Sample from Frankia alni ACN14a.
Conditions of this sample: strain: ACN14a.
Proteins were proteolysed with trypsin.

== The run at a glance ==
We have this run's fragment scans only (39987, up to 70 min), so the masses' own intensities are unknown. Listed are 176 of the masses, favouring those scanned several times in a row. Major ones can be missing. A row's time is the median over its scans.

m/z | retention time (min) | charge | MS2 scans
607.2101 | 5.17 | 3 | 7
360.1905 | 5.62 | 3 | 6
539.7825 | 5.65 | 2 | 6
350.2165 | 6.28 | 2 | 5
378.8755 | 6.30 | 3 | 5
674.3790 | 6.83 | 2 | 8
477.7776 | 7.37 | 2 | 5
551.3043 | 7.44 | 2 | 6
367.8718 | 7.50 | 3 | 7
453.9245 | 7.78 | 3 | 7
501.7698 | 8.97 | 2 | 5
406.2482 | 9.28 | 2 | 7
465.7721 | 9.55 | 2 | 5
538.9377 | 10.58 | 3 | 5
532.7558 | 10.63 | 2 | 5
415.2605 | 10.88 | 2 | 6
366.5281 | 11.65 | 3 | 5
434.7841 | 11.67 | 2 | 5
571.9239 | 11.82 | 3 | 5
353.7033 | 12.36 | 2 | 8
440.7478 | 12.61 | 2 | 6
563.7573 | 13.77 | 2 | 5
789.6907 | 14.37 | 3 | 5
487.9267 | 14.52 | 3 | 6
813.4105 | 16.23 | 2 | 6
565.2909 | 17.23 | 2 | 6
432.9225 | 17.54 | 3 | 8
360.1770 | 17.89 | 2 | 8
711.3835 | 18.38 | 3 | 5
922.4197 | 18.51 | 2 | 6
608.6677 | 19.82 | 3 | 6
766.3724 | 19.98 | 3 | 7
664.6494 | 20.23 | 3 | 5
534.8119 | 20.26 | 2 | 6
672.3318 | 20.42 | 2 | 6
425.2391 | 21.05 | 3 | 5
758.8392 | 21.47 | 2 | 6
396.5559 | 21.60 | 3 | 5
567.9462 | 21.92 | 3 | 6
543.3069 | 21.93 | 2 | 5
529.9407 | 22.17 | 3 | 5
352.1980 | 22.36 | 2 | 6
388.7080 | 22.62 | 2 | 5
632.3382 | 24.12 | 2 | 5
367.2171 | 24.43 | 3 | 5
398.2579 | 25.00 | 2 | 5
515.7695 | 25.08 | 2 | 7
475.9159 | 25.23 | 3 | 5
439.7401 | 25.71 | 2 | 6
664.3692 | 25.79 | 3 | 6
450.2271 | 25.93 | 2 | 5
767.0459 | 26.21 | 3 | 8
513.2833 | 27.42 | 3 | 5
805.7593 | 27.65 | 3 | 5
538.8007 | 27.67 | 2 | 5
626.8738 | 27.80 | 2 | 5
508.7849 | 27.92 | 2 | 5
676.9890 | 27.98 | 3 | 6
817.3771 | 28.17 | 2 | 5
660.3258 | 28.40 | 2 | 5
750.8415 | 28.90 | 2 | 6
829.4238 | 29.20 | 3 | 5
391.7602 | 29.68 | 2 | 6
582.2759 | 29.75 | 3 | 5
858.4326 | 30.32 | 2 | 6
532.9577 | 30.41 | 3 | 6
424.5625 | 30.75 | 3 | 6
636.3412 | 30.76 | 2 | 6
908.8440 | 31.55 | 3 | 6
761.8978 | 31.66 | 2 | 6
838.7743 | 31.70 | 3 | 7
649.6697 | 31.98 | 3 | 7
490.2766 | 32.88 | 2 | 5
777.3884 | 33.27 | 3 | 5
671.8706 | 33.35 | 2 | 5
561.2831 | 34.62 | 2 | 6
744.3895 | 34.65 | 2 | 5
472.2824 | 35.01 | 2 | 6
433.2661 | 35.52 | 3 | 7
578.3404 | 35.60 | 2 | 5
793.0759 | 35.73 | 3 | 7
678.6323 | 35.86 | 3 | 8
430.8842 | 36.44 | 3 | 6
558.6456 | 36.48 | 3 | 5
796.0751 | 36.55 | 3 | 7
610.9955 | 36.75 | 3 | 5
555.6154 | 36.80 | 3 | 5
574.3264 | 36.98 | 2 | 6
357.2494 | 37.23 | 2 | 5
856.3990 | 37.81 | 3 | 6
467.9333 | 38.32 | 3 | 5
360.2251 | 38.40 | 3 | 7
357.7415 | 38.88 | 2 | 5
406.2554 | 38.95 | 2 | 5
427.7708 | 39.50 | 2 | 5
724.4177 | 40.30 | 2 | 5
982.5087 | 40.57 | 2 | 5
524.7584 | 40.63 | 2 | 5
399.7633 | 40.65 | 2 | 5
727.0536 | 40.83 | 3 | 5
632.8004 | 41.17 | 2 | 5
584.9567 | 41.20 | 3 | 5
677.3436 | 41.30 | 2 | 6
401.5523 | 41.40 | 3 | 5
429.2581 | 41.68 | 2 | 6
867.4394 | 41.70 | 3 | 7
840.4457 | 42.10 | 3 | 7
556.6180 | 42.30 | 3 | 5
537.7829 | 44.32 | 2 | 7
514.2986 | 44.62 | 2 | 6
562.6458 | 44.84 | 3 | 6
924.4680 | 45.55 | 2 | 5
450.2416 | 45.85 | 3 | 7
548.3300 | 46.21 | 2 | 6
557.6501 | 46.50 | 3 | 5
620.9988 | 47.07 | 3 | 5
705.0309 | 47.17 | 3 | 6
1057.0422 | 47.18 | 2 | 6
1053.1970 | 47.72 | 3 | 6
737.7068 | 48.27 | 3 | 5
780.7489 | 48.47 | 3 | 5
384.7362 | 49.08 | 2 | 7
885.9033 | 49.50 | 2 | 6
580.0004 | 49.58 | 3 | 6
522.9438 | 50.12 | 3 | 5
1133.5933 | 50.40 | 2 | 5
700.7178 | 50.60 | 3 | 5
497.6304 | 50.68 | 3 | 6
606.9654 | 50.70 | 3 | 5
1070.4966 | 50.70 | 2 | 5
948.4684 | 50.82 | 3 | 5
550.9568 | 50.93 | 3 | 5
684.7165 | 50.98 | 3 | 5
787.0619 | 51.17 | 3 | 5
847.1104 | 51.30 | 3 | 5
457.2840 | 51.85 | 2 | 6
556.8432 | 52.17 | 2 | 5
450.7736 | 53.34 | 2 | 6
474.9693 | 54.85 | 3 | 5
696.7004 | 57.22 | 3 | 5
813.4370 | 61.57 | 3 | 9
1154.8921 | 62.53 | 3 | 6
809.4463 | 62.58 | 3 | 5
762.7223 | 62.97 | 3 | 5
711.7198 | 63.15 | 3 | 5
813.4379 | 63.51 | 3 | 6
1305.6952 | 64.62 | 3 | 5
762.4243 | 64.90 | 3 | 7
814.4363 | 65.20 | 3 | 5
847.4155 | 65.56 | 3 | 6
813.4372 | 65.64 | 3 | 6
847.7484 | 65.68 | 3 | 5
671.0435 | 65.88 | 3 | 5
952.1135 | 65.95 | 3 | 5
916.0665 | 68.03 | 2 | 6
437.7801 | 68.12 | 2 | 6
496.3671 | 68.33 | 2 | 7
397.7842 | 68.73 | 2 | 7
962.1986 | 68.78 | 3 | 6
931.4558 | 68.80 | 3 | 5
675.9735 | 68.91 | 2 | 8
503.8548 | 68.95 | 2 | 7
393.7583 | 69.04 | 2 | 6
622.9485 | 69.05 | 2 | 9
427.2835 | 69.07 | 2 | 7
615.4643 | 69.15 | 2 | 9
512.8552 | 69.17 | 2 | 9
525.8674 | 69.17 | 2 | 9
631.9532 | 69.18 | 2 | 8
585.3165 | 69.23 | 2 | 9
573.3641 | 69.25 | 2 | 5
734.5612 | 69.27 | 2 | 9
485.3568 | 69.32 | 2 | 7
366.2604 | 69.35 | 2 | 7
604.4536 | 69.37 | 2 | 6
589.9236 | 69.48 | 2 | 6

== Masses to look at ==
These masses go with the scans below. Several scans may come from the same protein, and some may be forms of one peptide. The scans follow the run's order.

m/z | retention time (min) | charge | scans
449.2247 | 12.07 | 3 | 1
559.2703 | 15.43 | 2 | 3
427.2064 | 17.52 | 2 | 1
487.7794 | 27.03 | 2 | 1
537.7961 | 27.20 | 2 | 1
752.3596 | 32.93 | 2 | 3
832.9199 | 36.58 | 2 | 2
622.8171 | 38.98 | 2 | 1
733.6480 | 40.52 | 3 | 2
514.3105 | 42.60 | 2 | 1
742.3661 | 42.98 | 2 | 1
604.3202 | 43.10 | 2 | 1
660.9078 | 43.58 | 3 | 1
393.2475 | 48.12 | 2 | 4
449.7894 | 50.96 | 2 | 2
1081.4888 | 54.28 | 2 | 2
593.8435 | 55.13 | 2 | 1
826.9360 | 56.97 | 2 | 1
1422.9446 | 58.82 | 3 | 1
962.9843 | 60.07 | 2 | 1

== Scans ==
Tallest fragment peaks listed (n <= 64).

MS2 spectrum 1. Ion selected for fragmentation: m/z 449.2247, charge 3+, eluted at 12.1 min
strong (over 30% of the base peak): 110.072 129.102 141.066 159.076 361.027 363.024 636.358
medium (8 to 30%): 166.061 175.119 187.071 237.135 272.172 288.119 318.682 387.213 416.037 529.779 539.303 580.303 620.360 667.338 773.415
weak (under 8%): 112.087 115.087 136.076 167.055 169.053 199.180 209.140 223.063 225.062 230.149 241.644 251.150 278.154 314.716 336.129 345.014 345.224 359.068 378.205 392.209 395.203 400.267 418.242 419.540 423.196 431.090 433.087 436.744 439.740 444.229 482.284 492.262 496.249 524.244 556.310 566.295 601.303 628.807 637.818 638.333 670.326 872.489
Best hit: ADTGEVHPGHGLR
Estimated probability: 0.99
Assignments: 110.072 is immonium H | 112.087 is immonium R-17 | 159.076 is a_2 | 175.119 is y_1 | 187.071 is b_2 | 209.140 is internal-VH-28 | 237.135 is internal-VH | 241.644 is y_4^2+ | 288.119 is b_3 | 318.682 is y_6^2+ | 345.224 is y_3 | 387.213 is y_7^2+ | 423.196 is internal-GEVH | 436.744 is y_8^2+ | 482.284 is y_4 | 492.262 is y_9-18^2+ | 529.779 is y_10^2+ | 539.303 is y_5 | 580.303 is y_11^2+ | 628.807 is y_12-18^2+ | 636.358 is y_6 | 637.818 is y_12^2+ | 773.415 is y_7 | 872.489 is y_8

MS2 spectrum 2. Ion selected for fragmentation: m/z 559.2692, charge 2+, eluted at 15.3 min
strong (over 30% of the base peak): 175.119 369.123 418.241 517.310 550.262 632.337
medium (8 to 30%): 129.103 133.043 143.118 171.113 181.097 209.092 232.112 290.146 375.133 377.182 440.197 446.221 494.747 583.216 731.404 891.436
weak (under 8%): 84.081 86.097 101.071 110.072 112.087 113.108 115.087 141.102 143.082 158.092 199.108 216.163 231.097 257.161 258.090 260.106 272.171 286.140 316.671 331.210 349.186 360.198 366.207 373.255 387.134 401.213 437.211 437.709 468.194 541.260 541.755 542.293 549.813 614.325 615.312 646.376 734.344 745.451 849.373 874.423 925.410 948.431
Best hit: EPC[Carbamidomethyl]VDVKDR
Estimated probability: 0.99
Assignments: 84.081 is immonium K-17 | 112.087 is immonium R-17 | 133.043 is immonium C(cam) | 158.092 is y_1-17 | 175.119 is y_1 | 199.108 is a_2 | 209.092 is b_2-18 | 232.112 is internal-C[Carbamidomethyl]V-28 | 258.090 is internal-PC[Carbamidomethyl] | 260.106 is internal-C[Carbamidomethyl]V | 290.146 is y_2 | 316.671 is y_5^2+ | 366.207 is y_6^2+ | 369.123 is b_3-18 | 375.133 is internal-C[Carbamidomethyl]VD | 387.134 is b_3 | 401.213 is y_3-17 | 418.241 is y_3 | 437.709 is y_7-17^2+ | 446.221 is y_7^2+ | 468.194 is b_4-18 | 494.747 is y_8^2+ | 517.310 is y_4 | 550.262 is parent-18^2+ | 583.216 is b_5-18 | 614.325 is y_5-18 | 615.312 is y_5-17 | 632.337 is y_5 | 731.404 is y_6 | 891.436 is y_7 | 925.410 is b_8-18

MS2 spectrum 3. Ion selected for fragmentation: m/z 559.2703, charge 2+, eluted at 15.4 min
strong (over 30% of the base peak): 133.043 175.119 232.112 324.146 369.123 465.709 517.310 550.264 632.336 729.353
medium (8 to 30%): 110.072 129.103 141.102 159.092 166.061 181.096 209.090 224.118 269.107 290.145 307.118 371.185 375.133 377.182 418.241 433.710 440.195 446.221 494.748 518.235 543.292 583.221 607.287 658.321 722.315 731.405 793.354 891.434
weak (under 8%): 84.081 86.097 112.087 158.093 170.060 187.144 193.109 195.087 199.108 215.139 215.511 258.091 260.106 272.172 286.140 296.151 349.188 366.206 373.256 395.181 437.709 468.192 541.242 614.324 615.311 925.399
Same precursor as scan 2 and at about the same time. The peaks in common include scan 2's y_3, y_4, y_5, y_6, y_6^2+, y_7, y_7^2+ and y_8^2+.
Best hit: EPC[Carbamidomethyl]VDVKDR
Estimated probability: 0.99
Assignments: 84.081 is immonium K-17 | 112.087 is immonium R-17 | 133.043 is immonium C(cam) | 158.093 is y_1-17 | 175.119 is y_1 | 199.108 is a_2 | 209.090 is b_2-18 | 232.112 is internal-C[Carbamidomethyl]V-28 | 258.091 is internal-PC[Carbamidomethyl] | 260.106 is internal-C[Carbamidomethyl]V | 290.145 is y_2 | 366.206 is y_6^2+ | 369.123 is b_3-18 | 375.133 is internal-C[Carbamidomethyl]VD | 418.241 is y_3 | 437.709 is y_7-17^2+ | 446.221 is y_7^2+ | 468.192 is b_4-18 | 494.748 is y_8^2+ | 517.310 is y_4 | 550.264 is parent-18^2+ | 583.221 is b_5-18 | 614.324 is y_5-18 | 615.311 is y_5-17 | 632.336 is y_5 | 731.405 is y_6 | 891.434 is y_7

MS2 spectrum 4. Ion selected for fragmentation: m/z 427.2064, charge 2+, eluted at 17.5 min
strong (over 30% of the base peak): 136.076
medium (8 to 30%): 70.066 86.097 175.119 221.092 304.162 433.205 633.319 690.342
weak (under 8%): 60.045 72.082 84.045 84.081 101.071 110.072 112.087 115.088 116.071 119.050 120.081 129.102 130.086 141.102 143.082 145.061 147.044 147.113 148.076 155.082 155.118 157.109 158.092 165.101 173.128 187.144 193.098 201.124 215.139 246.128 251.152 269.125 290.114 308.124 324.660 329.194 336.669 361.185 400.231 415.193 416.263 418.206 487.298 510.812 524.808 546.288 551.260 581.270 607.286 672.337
Best hit: YGSLEER
Estimated probability: 0.99
Assignments: 60.045 is immonium S | 84.045 is immonium E-18 | 86.097 is immonium L/I | 112.087 is immonium R-17 | 136.076 is immonium Y | 145.061 is internal-GS | 157.109 is y_1-18 | 158.092 is y_1-17 | 173.128 is internal-SL-28 | 175.119 is y_1 | 193.098 is a_2 | 201.124 is internal-SL | 221.092 is b_2 | 290.114 is b_3-18 | 304.162 is y_2 | 308.124 is b_3 | 336.669 is y_6-18^2+ | 415.193 is y_3-18 | 418.206 is parent-18^2+ | 433.205 is y_3 | 546.288 is y_4 | 633.319 is y_5 | 672.337 is y_6-18 | 690.342 is y_6

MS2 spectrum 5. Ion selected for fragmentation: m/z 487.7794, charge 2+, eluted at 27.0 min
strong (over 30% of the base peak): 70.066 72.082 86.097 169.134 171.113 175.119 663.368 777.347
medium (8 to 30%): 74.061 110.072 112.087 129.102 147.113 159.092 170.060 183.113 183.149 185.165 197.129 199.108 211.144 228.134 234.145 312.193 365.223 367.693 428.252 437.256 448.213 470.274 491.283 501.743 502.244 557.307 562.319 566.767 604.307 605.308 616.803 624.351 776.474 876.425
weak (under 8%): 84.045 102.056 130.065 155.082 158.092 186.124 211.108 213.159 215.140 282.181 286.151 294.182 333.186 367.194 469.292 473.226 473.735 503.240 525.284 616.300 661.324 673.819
Best hit: TPLTASGLSK
Estimated probability: 0.99
Assignments: 70.066 is immonium P | 74.061 is a_1 | 86.097 is immonium L/I | 129.102 is y_1-18 | 147.113 is y_1 | 171.113 is a_2 | 199.108 is b_2 | 234.145 is y_2 | 294.182 is b_3-18 | 312.193 is b_3 | 428.252 is y_9-18^2+ | 437.256 is y_9^2+ | 491.283 is y_5 | 562.319 is y_6 | 663.368 is y_7

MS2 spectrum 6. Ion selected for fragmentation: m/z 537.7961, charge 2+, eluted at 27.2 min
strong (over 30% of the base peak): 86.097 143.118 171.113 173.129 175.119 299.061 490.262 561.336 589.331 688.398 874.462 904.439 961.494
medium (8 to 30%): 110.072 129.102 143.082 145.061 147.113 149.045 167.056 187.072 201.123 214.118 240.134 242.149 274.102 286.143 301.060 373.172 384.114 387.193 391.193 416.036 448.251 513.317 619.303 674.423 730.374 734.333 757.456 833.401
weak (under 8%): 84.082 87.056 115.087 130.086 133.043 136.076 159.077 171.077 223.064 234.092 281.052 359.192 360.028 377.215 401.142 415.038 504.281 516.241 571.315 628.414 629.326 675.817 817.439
Best hit: LSGEVVVSER
Estimated probability: 0.90
Assignments: 86.097 is immonium L/I | 145.061 is internal-SG | 159.077 is internal-GE-28 | 173.129 is a_2 | 175.119 is y_1 | 187.072 is internal-GE | 201.123 is b_2 | 240.134 is b_3-18 | 274.102 is internal-SGE | 373.172 is internal-SGEV | 391.193 is y_3 | 490.262 is y_4 | 571.315 is y_5-18 | 589.331 is y_5 | 688.398 is y_6 | 817.439 is y_7 | 874.462 is y_8 | 961.494 is y_9
Likely interfering peptide: AVAVDDESLR (2+, m/z 537.77): 171.113 is b_2 | 242.149 is b_3 | 504.281 is y_4 | 619.303 is y_5 | 734.333 is y_6 | 833.401 is y_7 | 904.439 is y_8

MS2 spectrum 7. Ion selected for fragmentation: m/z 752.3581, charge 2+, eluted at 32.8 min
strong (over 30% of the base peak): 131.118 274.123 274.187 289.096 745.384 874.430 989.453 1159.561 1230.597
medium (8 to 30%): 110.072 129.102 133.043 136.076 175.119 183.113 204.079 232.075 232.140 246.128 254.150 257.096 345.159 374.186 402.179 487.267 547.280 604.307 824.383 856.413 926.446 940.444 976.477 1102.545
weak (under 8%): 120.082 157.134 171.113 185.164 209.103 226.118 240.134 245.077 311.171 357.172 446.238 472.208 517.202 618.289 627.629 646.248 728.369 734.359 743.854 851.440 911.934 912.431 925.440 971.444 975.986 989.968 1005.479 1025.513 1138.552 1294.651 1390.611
Best hit: IC[Carbamidomethyl]AGLDEPTTGDVR
Estimated probability: 0.99
Assignments: 133.043 is immonium C(cam) | 171.113 is internal-GL | 175.119 is y_1 | 204.079 is internal-C[Carbamidomethyl]A-28 | 232.075 is internal-C[Carbamidomethyl]A | 245.077 is internal-DE | 246.128 is a_2 | 274.123 is b_2 | 274.187 is y_2 | 289.096 is internal-C[Carbamidomethyl]AG | 345.159 is b_3 | 374.186 is a_4 | 402.179 is b_4 | 446.238 is y_4 | 547.280 is y_5 | 743.854 is parent-17^2+ | 745.384 is y_7 | 856.413 is y_8-18 | 874.430 is y_8 | 971.444 is y_9-18 | 989.453 is y_9 | 1102.545 is y_10 | 1159.561 is y_11 | 1230.597 is y_12 | 1390.611 is y_13

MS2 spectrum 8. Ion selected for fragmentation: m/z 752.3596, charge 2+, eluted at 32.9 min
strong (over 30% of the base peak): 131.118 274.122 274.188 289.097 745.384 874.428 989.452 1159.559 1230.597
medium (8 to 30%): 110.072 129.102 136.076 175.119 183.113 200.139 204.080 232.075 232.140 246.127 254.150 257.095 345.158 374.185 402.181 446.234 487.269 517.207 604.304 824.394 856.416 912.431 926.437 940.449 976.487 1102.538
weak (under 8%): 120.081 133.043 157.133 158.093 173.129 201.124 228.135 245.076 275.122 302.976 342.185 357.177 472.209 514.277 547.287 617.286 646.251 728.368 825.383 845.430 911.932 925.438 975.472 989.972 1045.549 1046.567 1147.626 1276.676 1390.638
The same precursor as scan 7 and at about the same time. Recurring here: scan 7's y_5, y_7, y_8, y_9, y_10, y_11, y_12 and y_13.
Best hit: IC[Carbamidomethyl]AGLDEPTTGDVR
Estimated probability: 0.99
Assignments: 133.043 is immonium C(cam) | 158.093 is y_1-17 | 175.119 is y_1 | 204.080 is internal-C[Carbamidomethyl]A-28 | 232.075 is internal-C[Carbamidomethyl]A | 245.076 is internal-DE | 246.127 is a_2 | 274.122 is b_2 | 274.188 is y_2 | 289.097 is internal-C[Carbamidomethyl]AG | 345.158 is b_3 | 357.177 is internal-AGLD | 374.185 is a_4 | 402.181 is b_4 | 446.234 is y_4 | 547.287 is y_5 | 745.384 is y_7 | 856.416 is y_8-18 | 874.428 is y_8 | 989.452 is y_9 | 1102.538 is y_10 | 1159.559 is y_11 | 1230.597 is y_12 | 1390.638 is y_13

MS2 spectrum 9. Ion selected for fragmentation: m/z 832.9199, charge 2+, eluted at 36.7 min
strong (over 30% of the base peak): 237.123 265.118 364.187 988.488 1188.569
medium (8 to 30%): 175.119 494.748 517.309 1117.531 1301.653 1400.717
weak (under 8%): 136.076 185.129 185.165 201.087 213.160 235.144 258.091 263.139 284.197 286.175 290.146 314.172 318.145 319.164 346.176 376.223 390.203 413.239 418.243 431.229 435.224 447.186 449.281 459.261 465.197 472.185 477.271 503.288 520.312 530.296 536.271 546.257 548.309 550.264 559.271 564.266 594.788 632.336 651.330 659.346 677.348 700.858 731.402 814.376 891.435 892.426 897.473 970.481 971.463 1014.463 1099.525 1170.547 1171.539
Compared with scan 3, the neutral mass is about 547.30 Da heavier. Shared peaks include that scan's y_1, y_2, y_3, y_4, y_5, y_6, y_7 and y_8^2+.
Best hit: TYVIAEPC[Carbamidomethyl]VDVKDR
Estimated probability: 0.99
Assignments: 136.076 is immonium Y | 175.119 is y_1 | 185.129 is internal-IA | 185.165 is internal-VI-28 | 201.087 is internal-AE | 213.160 is internal-VI | 235.144 is internal-YV-28 | 237.123 is a_2 | 258.091 is internal-PC[Carbamidomethyl] | 263.139 is internal-YV | 265.118 is b_2 | 284.197 is internal-VIA | 290.146 is y_2 | 314.172 is internal-IAE | 346.176 is b_3-18 | 364.187 is b_3 | 376.223 is internal-YVI | 413.239 is internal-VIAE | 418.243 is y_3 | 459.261 is b_4-18 | 472.185 is internal-PC[Carbamidomethyl]VD | 477.271 is b_4 | 494.748 is y_8^2+ | 517.309 is y_4 | 520.312 is a_5 | 530.296 is b_5-18 | 548.309 is b_5 | 550.264 is y_9-18^2+ | 559.271 is y_9^2+ | 594.788 is y_10^2+ | 632.336 is y_5 | 651.330 is y_11^2+ | 659.346 is b_6-18 | 677.348 is b_6 | 700.858 is y_12^2+ | 731.402 is y_6 | 891.435 is y_7 | 970.481 is y_8-18 | 971.463 is y_8-17 | 988.488 is y_8 | 1099.525 is y_9-18 | 1117.531 is y_9 | 1170.547 is y_10-18 | 1171.539 is y_10-17 | 1188.569 is y_10 | 1301.653 is y_11 | 1400.717 is y_12

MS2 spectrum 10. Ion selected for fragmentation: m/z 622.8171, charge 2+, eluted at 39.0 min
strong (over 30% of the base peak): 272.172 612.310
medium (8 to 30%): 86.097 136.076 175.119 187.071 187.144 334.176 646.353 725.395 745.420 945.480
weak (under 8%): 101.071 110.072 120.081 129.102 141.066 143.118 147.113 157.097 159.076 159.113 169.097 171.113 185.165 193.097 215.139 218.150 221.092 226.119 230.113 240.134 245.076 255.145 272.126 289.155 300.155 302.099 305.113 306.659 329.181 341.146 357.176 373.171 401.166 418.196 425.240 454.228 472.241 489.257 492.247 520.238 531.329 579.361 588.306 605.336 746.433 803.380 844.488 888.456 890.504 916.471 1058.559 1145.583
Best hit: GELGYLPQDPR
Estimated probability: 0.99
Assignments: 86.097 is immonium L/I | 101.071 is immonium Q | 136.076 is immonium Y | 143.118 is internal-LG-28 | 159.076 is a_2 | 171.113 is internal-LG | 175.119 is y_1 | 187.071 is b_2 | 193.097 is internal-GY-28 | 221.092 is internal-GY | 226.119 is internal-PQ | 255.145 is y_2-17 | 272.172 is y_2 | 300.155 is b_3 | 306.659 is y_5^2+ | 329.181 is a_4 | 334.176 is internal-LGY | 341.146 is internal-PQD | 357.176 is b_4 | 454.228 is internal-LPQD | 492.247 is a_5 | 520.238 is b_5 | 612.310 is y_5 | 725.395 is y_6 | 888.456 is y_7 | 945.480 is y_8 | 1058.559 is y_9
Likely interfering peptide: VGDEVVDGSVLR (2+, m/z 622.83): 157.097 is b_2 | 272.126 is b_3 | 401.166 is b_4 | 646.353 is y_6 | 745.420 is y_7 | 844.488 is y_8 | 1145.583 is y_11

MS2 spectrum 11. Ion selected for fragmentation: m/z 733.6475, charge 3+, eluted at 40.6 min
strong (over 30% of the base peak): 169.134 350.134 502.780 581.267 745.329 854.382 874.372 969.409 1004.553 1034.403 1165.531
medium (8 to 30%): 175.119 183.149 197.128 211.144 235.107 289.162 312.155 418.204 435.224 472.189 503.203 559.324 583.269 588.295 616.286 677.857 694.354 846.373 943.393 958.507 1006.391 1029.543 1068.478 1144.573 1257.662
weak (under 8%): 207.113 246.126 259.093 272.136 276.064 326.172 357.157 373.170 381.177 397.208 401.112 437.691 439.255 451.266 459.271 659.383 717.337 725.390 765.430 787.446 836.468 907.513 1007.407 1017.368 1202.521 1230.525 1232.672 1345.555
Best hit: DRAC[Carbamidomethyl]IEEC[Carbamidomethyl]PVDC[Carbamidomethyl]IYEGGR
Estimated probability: 0.99
Assignments: 169.134 is internal-PV-28 | 175.119 is y_1 | 197.128 is internal-PV | 259.093 is internal-EE | 272.136 is b_2 | 276.064 is internal-DC[Carbamidomethyl] | 289.162 is y_3 | 312.155 is internal-PVD | 350.134 is internal-YEG | 357.157 is internal-C[Carbamidomethyl]PV | 373.170 is b_6^2+ | 418.204 is y_4 | 437.691 is b_7^2+ | 472.189 is internal-C[Carbamidomethyl]PVD | 503.203 is b_4 | 581.267 is y_5 | 583.269 is y_10^2+ | 588.295 is a_5 | 616.286 is b_5 | 694.354 is y_6 | 717.337 is a_6 | 745.329 is b_6 | 846.373 is a_7 | 854.382 is y_7 | 874.372 is b_7 | 969.409 is y_8 | 1017.368 is b_8-17 | 1034.403 is b_8 | 1068.478 is y_9 | 1165.531 is y_10 | 1230.525 is b_10 | 1345.555 is b_11
Likely interfering peptide: LPLDAGNQSLGAGVR (2+, m/z 734.39): 211.144 is b_2 | 439.255 is b_4 | 659.383 is y_7 | 787.446 is y_8 | 958.507 is y_10 | 1029.543 is y_11 | 1144.573 is y_12 | 1257.662 is y_13

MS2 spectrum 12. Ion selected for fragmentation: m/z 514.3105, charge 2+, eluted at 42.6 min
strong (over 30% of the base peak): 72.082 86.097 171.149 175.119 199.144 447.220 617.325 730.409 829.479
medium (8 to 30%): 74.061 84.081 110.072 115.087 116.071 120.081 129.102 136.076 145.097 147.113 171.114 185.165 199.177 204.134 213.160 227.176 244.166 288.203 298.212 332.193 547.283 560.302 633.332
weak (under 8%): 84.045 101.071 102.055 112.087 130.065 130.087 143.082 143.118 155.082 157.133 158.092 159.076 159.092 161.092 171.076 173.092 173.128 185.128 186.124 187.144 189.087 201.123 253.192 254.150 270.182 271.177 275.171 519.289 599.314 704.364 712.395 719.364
Best hit: VVVLGLN[Deamidated]GAGK
Estimated probability: 0.99
Assignments: 72.082 is immonium V | 84.081 is immonium K-17 | 86.097 is immonium L/I | 129.102 is y_1-18 | 130.087 is y_1-17 | 143.118 is internal-LG-28 | 147.113 is y_1 | 171.114 is internal-LG | 171.149 is a_2 | 185.165 is internal-VL-28 | 186.124 is y_2-18 | 199.144 is b_2 | 204.134 is y_2 | 213.160 is internal-VL | 270.182 is internal-VLG | 275.171 is y_3 | 298.212 is b_3 | 332.193 is y_4 | 447.220 is y_5 | 560.302 is y_6 | 617.325 is y_7 | 730.409 is y_8 | 829.479 is y_9

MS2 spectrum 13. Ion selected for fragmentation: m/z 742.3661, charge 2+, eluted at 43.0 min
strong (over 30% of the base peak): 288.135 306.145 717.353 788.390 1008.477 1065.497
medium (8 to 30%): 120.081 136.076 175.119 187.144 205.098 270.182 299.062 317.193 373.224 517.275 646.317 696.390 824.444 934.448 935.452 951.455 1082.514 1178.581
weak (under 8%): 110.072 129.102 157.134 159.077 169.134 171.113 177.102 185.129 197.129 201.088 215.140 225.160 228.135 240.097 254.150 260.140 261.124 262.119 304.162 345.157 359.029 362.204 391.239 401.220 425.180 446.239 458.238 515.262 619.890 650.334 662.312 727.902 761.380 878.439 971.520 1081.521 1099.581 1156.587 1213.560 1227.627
Best hit: FGTLGGYAAEAEAAR
Estimated probability: 0.99
Assignments: 120.081 is immonium F | 136.076 is immonium Y | 159.077 is internal-GT | 175.119 is y_1 | 177.102 is a_2 | 187.144 is internal-TL-28 | 197.129 is internal-TL-18 | 201.088 is internal-AE | 205.098 is b_2 | 215.140 is internal-TL | 228.135 is internal-LGG | 288.135 is b_3-18 | 306.145 is b_3 | 317.193 is y_3 | 401.220 is b_4-18 | 446.239 is y_4 | 458.238 is b_5-18 | 515.262 is b_6-18 | 517.275 is y_5 | 646.317 is y_6 | 717.353 is y_7 | 788.390 is y_8 | 951.455 is y_9 | 1008.477 is y_10 | 1065.497 is y_11 | 1178.581 is y_12
Likely interfering peptide: IGVMFGSPETTTGGK (2+, m/z 741.37): 171.113 is b_2 | 270.182 is b_3 | 362.204 is y_4 | 934.448 is y_10 | 1081.521 is y_11

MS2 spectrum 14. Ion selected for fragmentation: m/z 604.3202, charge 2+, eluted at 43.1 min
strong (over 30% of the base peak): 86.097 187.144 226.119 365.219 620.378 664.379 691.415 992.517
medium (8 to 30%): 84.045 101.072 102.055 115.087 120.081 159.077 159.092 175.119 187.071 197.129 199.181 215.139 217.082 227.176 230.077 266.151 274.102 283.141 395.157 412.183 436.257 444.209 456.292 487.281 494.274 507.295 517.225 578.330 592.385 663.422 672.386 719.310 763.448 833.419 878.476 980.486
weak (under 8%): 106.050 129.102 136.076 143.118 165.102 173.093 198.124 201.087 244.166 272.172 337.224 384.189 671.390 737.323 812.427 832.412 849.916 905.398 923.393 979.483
Best hit: PPAVAALAPQGES
Estimated probability: 0.99
Assignments: 84.045 is immonium E-18 | 86.097 is immonium L/I | 101.072 is immonium Q | 102.055 is immonium E | 106.050 is y_1 | 217.082 is y_2-18 | 266.151 is b_3 | 274.102 is y_3-18 | 283.141 is internal-PQG | 337.224 is a_4 | 365.219 is b_4 | 412.183 is internal-PQGE | 436.257 is b_5 | 507.295 is b_6 | 517.225 is y_5 | 592.385 is a_7 | 620.378 is b_7 | 663.422 is a_8 | 691.415 is b_8

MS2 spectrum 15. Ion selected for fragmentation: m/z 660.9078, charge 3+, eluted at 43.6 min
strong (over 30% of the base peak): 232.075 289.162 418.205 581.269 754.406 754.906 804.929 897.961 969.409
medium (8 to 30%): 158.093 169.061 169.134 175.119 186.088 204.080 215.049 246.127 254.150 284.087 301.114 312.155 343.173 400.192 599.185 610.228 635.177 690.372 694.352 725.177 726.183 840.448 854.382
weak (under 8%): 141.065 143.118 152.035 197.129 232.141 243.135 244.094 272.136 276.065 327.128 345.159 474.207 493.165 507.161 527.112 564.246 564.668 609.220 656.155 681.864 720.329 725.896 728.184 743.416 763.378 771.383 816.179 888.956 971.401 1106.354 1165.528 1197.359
Against scan 11, this peptide measures about 218.22 Da lighter. Recurring here: that scan's y_1, y_3, y_4, y_5, y_6, y_7, y_8 and y_10. Moved by the same mass: scan 11's b_6 to 527.112 (b_4 here), b_7 to 656.155 (b_5 here), b_8 to 816.179 (b_6 here).
Best hit: AC[Carbamidomethyl]IEEC[Carbamidomethyl]PVDC[Carbamidomethyl]IYEGGR plus an iron(III) ion in place of three protons (+52.911 Da), site not determined
Estimated probability: 0.90
Assignments: 158.093 is y_1-17 | 169.134 is internal-PV-28 | 175.119 is y_1 | 197.129 is internal-PV | 204.080 is a_2 | 232.075 is b_2 | 232.141 is y_2 | 244.094 is internal-EGG | 272.136 is y_3-17 | 276.065 is internal-DC[Carbamidomethyl] | 289.162 is y_3 | 312.155 is internal-PVD | 345.159 is b_3 | 400.192 is y_4-18 | 418.205 is y_4 | 527.112 is b_4 | 564.246 is y_5-17 | 581.269 is y_5 | 656.155 is b_5 | 694.352 is y_6 | 816.179 is b_6 | 854.382 is y_7 | 969.409 is y_8 | 1165.528 is y_10

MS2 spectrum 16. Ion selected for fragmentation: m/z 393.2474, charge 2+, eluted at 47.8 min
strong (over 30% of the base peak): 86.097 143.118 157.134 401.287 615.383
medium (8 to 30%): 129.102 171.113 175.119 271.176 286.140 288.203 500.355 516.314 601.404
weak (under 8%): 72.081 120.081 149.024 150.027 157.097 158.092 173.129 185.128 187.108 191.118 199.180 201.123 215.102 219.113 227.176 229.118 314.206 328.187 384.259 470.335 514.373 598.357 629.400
Best hit: GLDVLLR
Estimated probability: 0.99
Assignments: 72.081 is immonium V | 86.097 is immonium L/I | 143.118 is a_2 | 158.092 is y_1-17 | 171.113 is b_2 | 175.119 is y_1 | 187.108 is internal-DV-28 | 199.180 is internal-LL-28 | 201.123 is internal-LD-28 | 215.102 is internal-DV | 227.176 is internal-LL | 229.118 is internal-LD | 271.176 is y_2-17 | 286.140 is b_3 | 288.203 is y_2 | 328.187 is internal-LDV | 384.259 is y_3-17 | 401.287 is y_3 | 500.355 is y_4 | 598.357 is y_5-17 | 615.383 is y_5

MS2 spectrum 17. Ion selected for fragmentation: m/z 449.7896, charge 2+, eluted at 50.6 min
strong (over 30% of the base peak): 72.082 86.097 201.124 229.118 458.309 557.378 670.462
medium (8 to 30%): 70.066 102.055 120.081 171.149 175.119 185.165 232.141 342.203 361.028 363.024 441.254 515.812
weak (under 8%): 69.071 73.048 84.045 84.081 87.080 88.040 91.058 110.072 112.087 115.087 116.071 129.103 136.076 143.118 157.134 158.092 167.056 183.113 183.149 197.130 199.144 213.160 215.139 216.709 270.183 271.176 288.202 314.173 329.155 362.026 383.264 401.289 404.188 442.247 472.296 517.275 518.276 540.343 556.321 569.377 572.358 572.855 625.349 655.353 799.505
Best hit: VEIVGLLR
Estimated probability: 0.99
Assignments: 72.082 is immonium V | 84.045 is immonium E-18 | 86.097 is immonium L/I | 102.055 is immonium E | 112.087 is immonium R-17 | 158.092 is y_1-17 | 175.119 is y_1 | 185.165 is internal-IV-28 | 201.124 is a_2 | 213.160 is internal-IV | 229.118 is b_2 | 270.183 is internal-IVG | 271.176 is y_2-17 | 288.202 is y_2 | 342.203 is b_3 | 383.264 is internal-IVGL | 401.289 is y_3 | 458.309 is y_4 | 557.378 is y_5 | 670.462 is y_6 | 799.505 is y_7

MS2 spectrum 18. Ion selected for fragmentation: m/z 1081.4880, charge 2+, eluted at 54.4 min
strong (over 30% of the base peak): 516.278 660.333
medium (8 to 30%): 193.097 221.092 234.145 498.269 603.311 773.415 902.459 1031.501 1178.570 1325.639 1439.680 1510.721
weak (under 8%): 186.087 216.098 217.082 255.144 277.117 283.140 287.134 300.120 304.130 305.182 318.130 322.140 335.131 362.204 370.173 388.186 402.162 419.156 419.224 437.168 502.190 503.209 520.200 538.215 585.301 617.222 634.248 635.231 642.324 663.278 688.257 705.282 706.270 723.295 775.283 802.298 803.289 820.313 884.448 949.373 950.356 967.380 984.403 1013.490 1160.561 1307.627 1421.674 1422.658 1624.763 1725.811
Best hit: GYTDTNANFFEELGSPGGASK
Estimated probability: 0.99
Assignments: 186.087 is internal-NA | 193.097 is a_2 | 216.098 is internal-TN | 217.082 is internal-TD | 221.092 is b_2 | 234.145 is y_2 | 277.117 is internal-FE | 283.140 is internal-PGGA | 287.134 is internal-TNA | 300.120 is internal-TDT-18 | 304.130 is b_3-18 | 305.182 is y_3 | 318.130 is internal-TDT | 322.140 is b_3 | 362.204 is y_4 | 370.173 is internal-PGGAS | 402.162 is internal-DTNA | 419.156 is b_4-18 | 419.224 is y_5 | 437.168 is b_4 | 498.269 is y_6-18 | 516.278 is y_6 | 520.200 is b_5-18 | 538.215 is b_5 | 585.301 is y_7-18 | 603.311 is y_7 | 634.248 is b_6-18 | 635.231 is b_6-17 | 642.324 is y_8-18 | 660.333 is y_8 | 705.282 is b_7-18 | 706.270 is b_7-17 | 723.295 is b_7 | 773.415 is y_9 | 820.313 is b_8-17 | 884.448 is y_10-18 | 902.459 is y_10 | 967.380 is b_9-17 | 984.403 is b_9 | 1013.490 is y_11-18 | 1031.501 is y_11 | 1160.561 is y_12-18 | 1178.570 is y_12 | 1307.627 is y_13-18 | 1325.639 is y_13 | 1421.674 is y_14-18 | 1422.658 is y_14-17 | 1439.680 is y_14 | 1510.721 is y_15 | 1624.763 is y_16 | 1725.811 is y_17

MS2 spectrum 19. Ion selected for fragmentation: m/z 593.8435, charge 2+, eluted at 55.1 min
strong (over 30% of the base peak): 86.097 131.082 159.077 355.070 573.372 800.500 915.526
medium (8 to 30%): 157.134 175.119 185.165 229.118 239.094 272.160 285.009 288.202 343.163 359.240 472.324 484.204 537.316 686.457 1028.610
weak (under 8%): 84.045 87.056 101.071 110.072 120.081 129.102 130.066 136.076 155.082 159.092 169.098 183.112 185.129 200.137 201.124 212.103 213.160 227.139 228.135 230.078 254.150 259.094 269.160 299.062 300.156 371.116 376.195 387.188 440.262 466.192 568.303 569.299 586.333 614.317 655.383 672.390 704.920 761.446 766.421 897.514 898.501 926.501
Best hit: SALDNLTLALR
Estimated probability: 0.99
Assignments: 86.097 is immonium L/I | 87.056 is immonium N | 131.082 is a_2 | 157.134 is internal-AL-28 | 159.077 is b_2 | 175.119 is y_1 | 185.129 is internal-AL | 201.124 is internal-LD-28 | 228.135 is internal-NL | 229.118 is internal-LD | 230.078 is internal-DN | 254.150 is b_3-18 | 272.160 is b_3 | 288.202 is y_2 | 300.156 is internal-ALD | 343.163 is internal-LDN | 359.240 is y_3 | 387.188 is b_4 | 472.324 is y_4 | 484.204 is b_5-17 | 573.372 is y_5 | 614.317 is b_6 | 686.457 is y_6 | 800.500 is y_7 | 897.514 is y_8-18 | 898.501 is y_8-17 | 915.526 is y_8 | 1028.610 is y_9

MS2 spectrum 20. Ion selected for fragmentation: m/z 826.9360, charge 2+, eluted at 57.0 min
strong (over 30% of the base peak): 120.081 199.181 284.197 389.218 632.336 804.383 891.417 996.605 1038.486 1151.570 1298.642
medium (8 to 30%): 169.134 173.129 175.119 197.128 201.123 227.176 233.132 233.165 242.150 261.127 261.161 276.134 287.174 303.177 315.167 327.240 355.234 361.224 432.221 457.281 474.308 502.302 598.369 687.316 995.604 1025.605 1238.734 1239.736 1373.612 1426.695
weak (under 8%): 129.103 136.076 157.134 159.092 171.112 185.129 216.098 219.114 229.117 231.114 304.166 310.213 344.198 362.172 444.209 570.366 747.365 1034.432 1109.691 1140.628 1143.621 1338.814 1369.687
Best hit: ILGAFLFSGDTVEQR
Estimated probability: 0.99
Assignments: 120.081 is immonium F | 171.112 is internal-LG | 173.129 is internal-TV-28 | 175.119 is y_1 | 199.181 is a_2 | 201.123 is internal-TV | 219.114 is internal-AF | 227.176 is b_2 | 229.117 is internal-VE | 233.165 is internal-FL-28 | 242.150 is internal-LGA | 261.161 is internal-FL | 276.134 is internal-GAF | 284.197 is b_3 | 303.177 is y_2 | 327.240 is a_4 | 355.234 is b_4 | 389.218 is internal-LGAF | 432.221 is y_3 | 474.308 is a_5 | 502.302 is b_5 | 632.336 is y_5 | 747.365 is y_6 | 804.383 is y_7 | 891.417 is y_8 | 1038.486 is y_9 | 1151.570 is y_10 | 1298.642 is y_11 | 1369.687 is y_12 | 1426.695 is y_13

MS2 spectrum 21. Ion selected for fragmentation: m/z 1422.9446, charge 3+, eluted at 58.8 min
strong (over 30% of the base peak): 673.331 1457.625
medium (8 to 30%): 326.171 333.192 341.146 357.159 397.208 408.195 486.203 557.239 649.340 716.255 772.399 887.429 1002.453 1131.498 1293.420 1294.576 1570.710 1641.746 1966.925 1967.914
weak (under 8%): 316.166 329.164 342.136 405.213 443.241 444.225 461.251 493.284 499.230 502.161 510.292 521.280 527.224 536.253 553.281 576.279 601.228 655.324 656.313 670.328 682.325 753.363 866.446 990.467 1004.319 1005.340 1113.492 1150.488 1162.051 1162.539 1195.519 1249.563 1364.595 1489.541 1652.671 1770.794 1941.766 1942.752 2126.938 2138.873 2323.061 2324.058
Best hit: MLYIQPDEC[Carbamidomethyl]VDC[Carbamidomethyl]GAC[Carbamidomethyl]EPVC[Carbamidomethyl]PVEAIYYEDDVPDQWK selected as M+3
Estimated probability: 0.99
Assignments: 316.166 is y_2-17 | 326.171 is internal-EPV | 333.192 is y_2 | 341.146 is internal-QPD | 357.159 is internal-PVC[Carbamidomethyl] | 397.208 is internal-PVEA | 405.213 is internal-YIQ | 408.195 is b_3 | 443.241 is y_3-18 | 461.251 is y_3 | 486.203 is internal-C[Carbamidomethyl]EPV | 493.284 is a_4 | 502.161 is internal-PDEC[Carbamidomethyl] | 510.292 is internal-PVEAI | 521.280 is b_4 | 527.224 is internal-PDQW | 553.281 is internal-PVC[Carbamidomethyl]PV | 576.279 is y_4 | 601.228 is internal-PDEC[Carbamidomethyl]V | 649.340 is b_5 | 655.324 is y_5-18 | 656.313 is y_5-17 | 673.331 is y_5 | 682.325 is internal-PVC[Carbamidomethyl]PVE | 716.255 is internal-PDEC[Carbamidomethyl]VD | 772.399 is y_6 | 887.429 is y_7 | 990.467 is b_8 | 1002.453 is y_8 | 1131.498 is y_9 | 1150.488 is b_9 | 1249.563 is b_10 | 1294.576 is y_10 | 1364.595 is b_11 | 1457.625 is y_11 | 1570.710 is y_12 | 1641.746 is y_13 | 1652.671 is b_14 | 1770.794 is y_14 | 1941.766 is b_16 | 1966.925 is y_16 | 1967.914 is y_16 M+1 | 2126.938 is y_17 | 2323.061 is y_19 | 2324.058 is y_19 M+1

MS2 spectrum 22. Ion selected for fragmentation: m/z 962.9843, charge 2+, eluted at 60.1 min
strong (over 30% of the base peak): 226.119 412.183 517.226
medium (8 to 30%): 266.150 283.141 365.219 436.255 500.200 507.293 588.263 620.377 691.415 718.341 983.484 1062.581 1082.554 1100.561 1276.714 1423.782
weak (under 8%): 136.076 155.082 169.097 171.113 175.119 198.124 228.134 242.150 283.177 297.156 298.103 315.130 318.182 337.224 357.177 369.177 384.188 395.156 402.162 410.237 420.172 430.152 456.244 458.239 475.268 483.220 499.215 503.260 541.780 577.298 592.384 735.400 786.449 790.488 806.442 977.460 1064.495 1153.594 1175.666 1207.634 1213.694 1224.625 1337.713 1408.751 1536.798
Relative to scan 14, the neutral mass is about 717.33 Da heavier. The peaks in common include scan 14's y_5. Moved by the same mass: that scan's b_3 to 983.484 (b_10 here), b_4 to 1082.554 (b_11 here), b_5 to 1153.594 (b_12 here), b_6 to 1224.625 (b_13 here), b_7 to 1337.713 (b_14 here).
Best hit: VGALDFDPPAVAALAPQGES
Estimated probability: 0.99
Assignments: 228.134 is b_3 | 242.150 is internal-GAL | 266.150 is internal-PPA | 283.141 is internal-PQG | 297.156 is internal-APQ | 315.130 is internal-QGE | 357.177 is internal-GALD | 365.219 is internal-PPAV | 402.162 is y_4-18 | 410.237 is internal-LAPQ | 412.183 is internal-PQGE | 420.172 is y_4 | 436.255 is internal-PPAVA | 456.244 is b_5 | 499.215 is y_5-18 | 500.200 is y_5-17 | 507.293 is internal-PPAVAA | 517.226 is y_5 | 588.263 is y_6 | 718.341 is b_7 | 983.484 is b_10 | 1082.554 is b_11 | 1153.594 is b_12 | 1207.634 is y_13 | 1224.625 is b_13 | 1337.713 is b_14 | 1408.751 is b_15

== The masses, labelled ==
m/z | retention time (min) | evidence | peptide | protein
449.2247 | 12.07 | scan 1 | ADTGEVHPGHGLR | ABC transporter ATP-binding protein (Q0RH47)
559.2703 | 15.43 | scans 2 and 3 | EPC[Carbamidomethyl]VDVKDR | fdx
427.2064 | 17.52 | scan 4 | YGSLEER | ABC transporter ATP-binding protein (Q0RH47)
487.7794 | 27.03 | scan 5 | TPLTASGLSK | ABC transporter ATP-binding protein (Q0RH47)
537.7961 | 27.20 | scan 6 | LSGEVVVSER | Sugar transport ATP-hydrolyzing subunit (Partial match) (Q0RS38)
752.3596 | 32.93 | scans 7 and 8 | IC[Carbamidomethyl]AGLDEPTTGDVR | Sugar transport ATP-hydrolyzing subunit (Partial match) (Q0RS38)
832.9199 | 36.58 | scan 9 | TYVIAEPC[Carbamidomethyl]VDVKDR | fdx
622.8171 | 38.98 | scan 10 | GELGYLPQDPR | ABC transporter ATP-binding protein (Q0RH47)
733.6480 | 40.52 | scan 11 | DRAC[Carbamidomethyl]IEEC[Carbamidomethyl]PVDC[Carbamidomethyl]IYEGGR | fdx
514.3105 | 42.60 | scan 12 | VVVLGLN[Deamidated]GAGK | ABC transporter ATP-binding protein (Q0RH47)
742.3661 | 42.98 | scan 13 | FGTLGGYAAEAEAAR | ABC transporter ATP-binding protein (Q0RH47)
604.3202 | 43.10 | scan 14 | PPAVAALAPQGES | fdx
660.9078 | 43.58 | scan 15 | AC[Carbamidomethyl]IEEC[Carbamidomethyl]PVDC[Carbamidomethyl]IYEGGR with an iron(III) ion in place of three protons (+52.911 Da) (unlocalised) | fdx
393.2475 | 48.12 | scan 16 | GLDVLLR | ABC transporter ATP-binding protein (Q0RH47)
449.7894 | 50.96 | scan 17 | VEIVGLLR | Sugar transport ATP-hydrolyzing subunit (Partial match) (Q0RS38)
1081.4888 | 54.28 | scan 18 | GYTDTNANFFEELGSPGGASK | fdx
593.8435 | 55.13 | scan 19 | SALDNLTLALR | Sugar transport ATP-hydrolyzing subunit (Partial match) (Q0RS38)
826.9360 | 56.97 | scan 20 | ILGAFLFSGDTVEQR | ABC transporter ATP-binding protein (Q0RH47)
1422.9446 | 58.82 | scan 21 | MLYIQPDEC[Carbamidomethyl]VDC[Carbamidomethyl]GAC[Carbamidomethyl]EPVC[Carbamidomethyl]PVEAIYYEDDVPDQWK selected as M+3 | fdx
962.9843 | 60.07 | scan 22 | VGALDFDPPAVAALAPQGES | fdx

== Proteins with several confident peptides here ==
- Scans 1, 4, 5, 10, 12, 13, 16 and 20: 8 peptides of ABC transporter ATP-binding protein (FRAAL4544, Q0RH47). These scans cover residues 62-72, 89-95, 120-141, 329-338, 359-369, 382-394 and 430-444 of its 537 residues.
- Scans 2, 3, 9, 11, 14, 15, 18, 21 and 22: 8 peptides of Ferredoxin (fdx, Q0RCS5). These scans cover residues 2-107 of its 107 residues.
- Scans 6, 7, 8, 17 and 19: 4 peptides of Sugar transport ATP-hydrolyzing subunit (Partial match) (FRAAL0961, Q0RS38). These scans cover residues 65-78, 108-118, 192-199 and 361-370 of its 424 residues.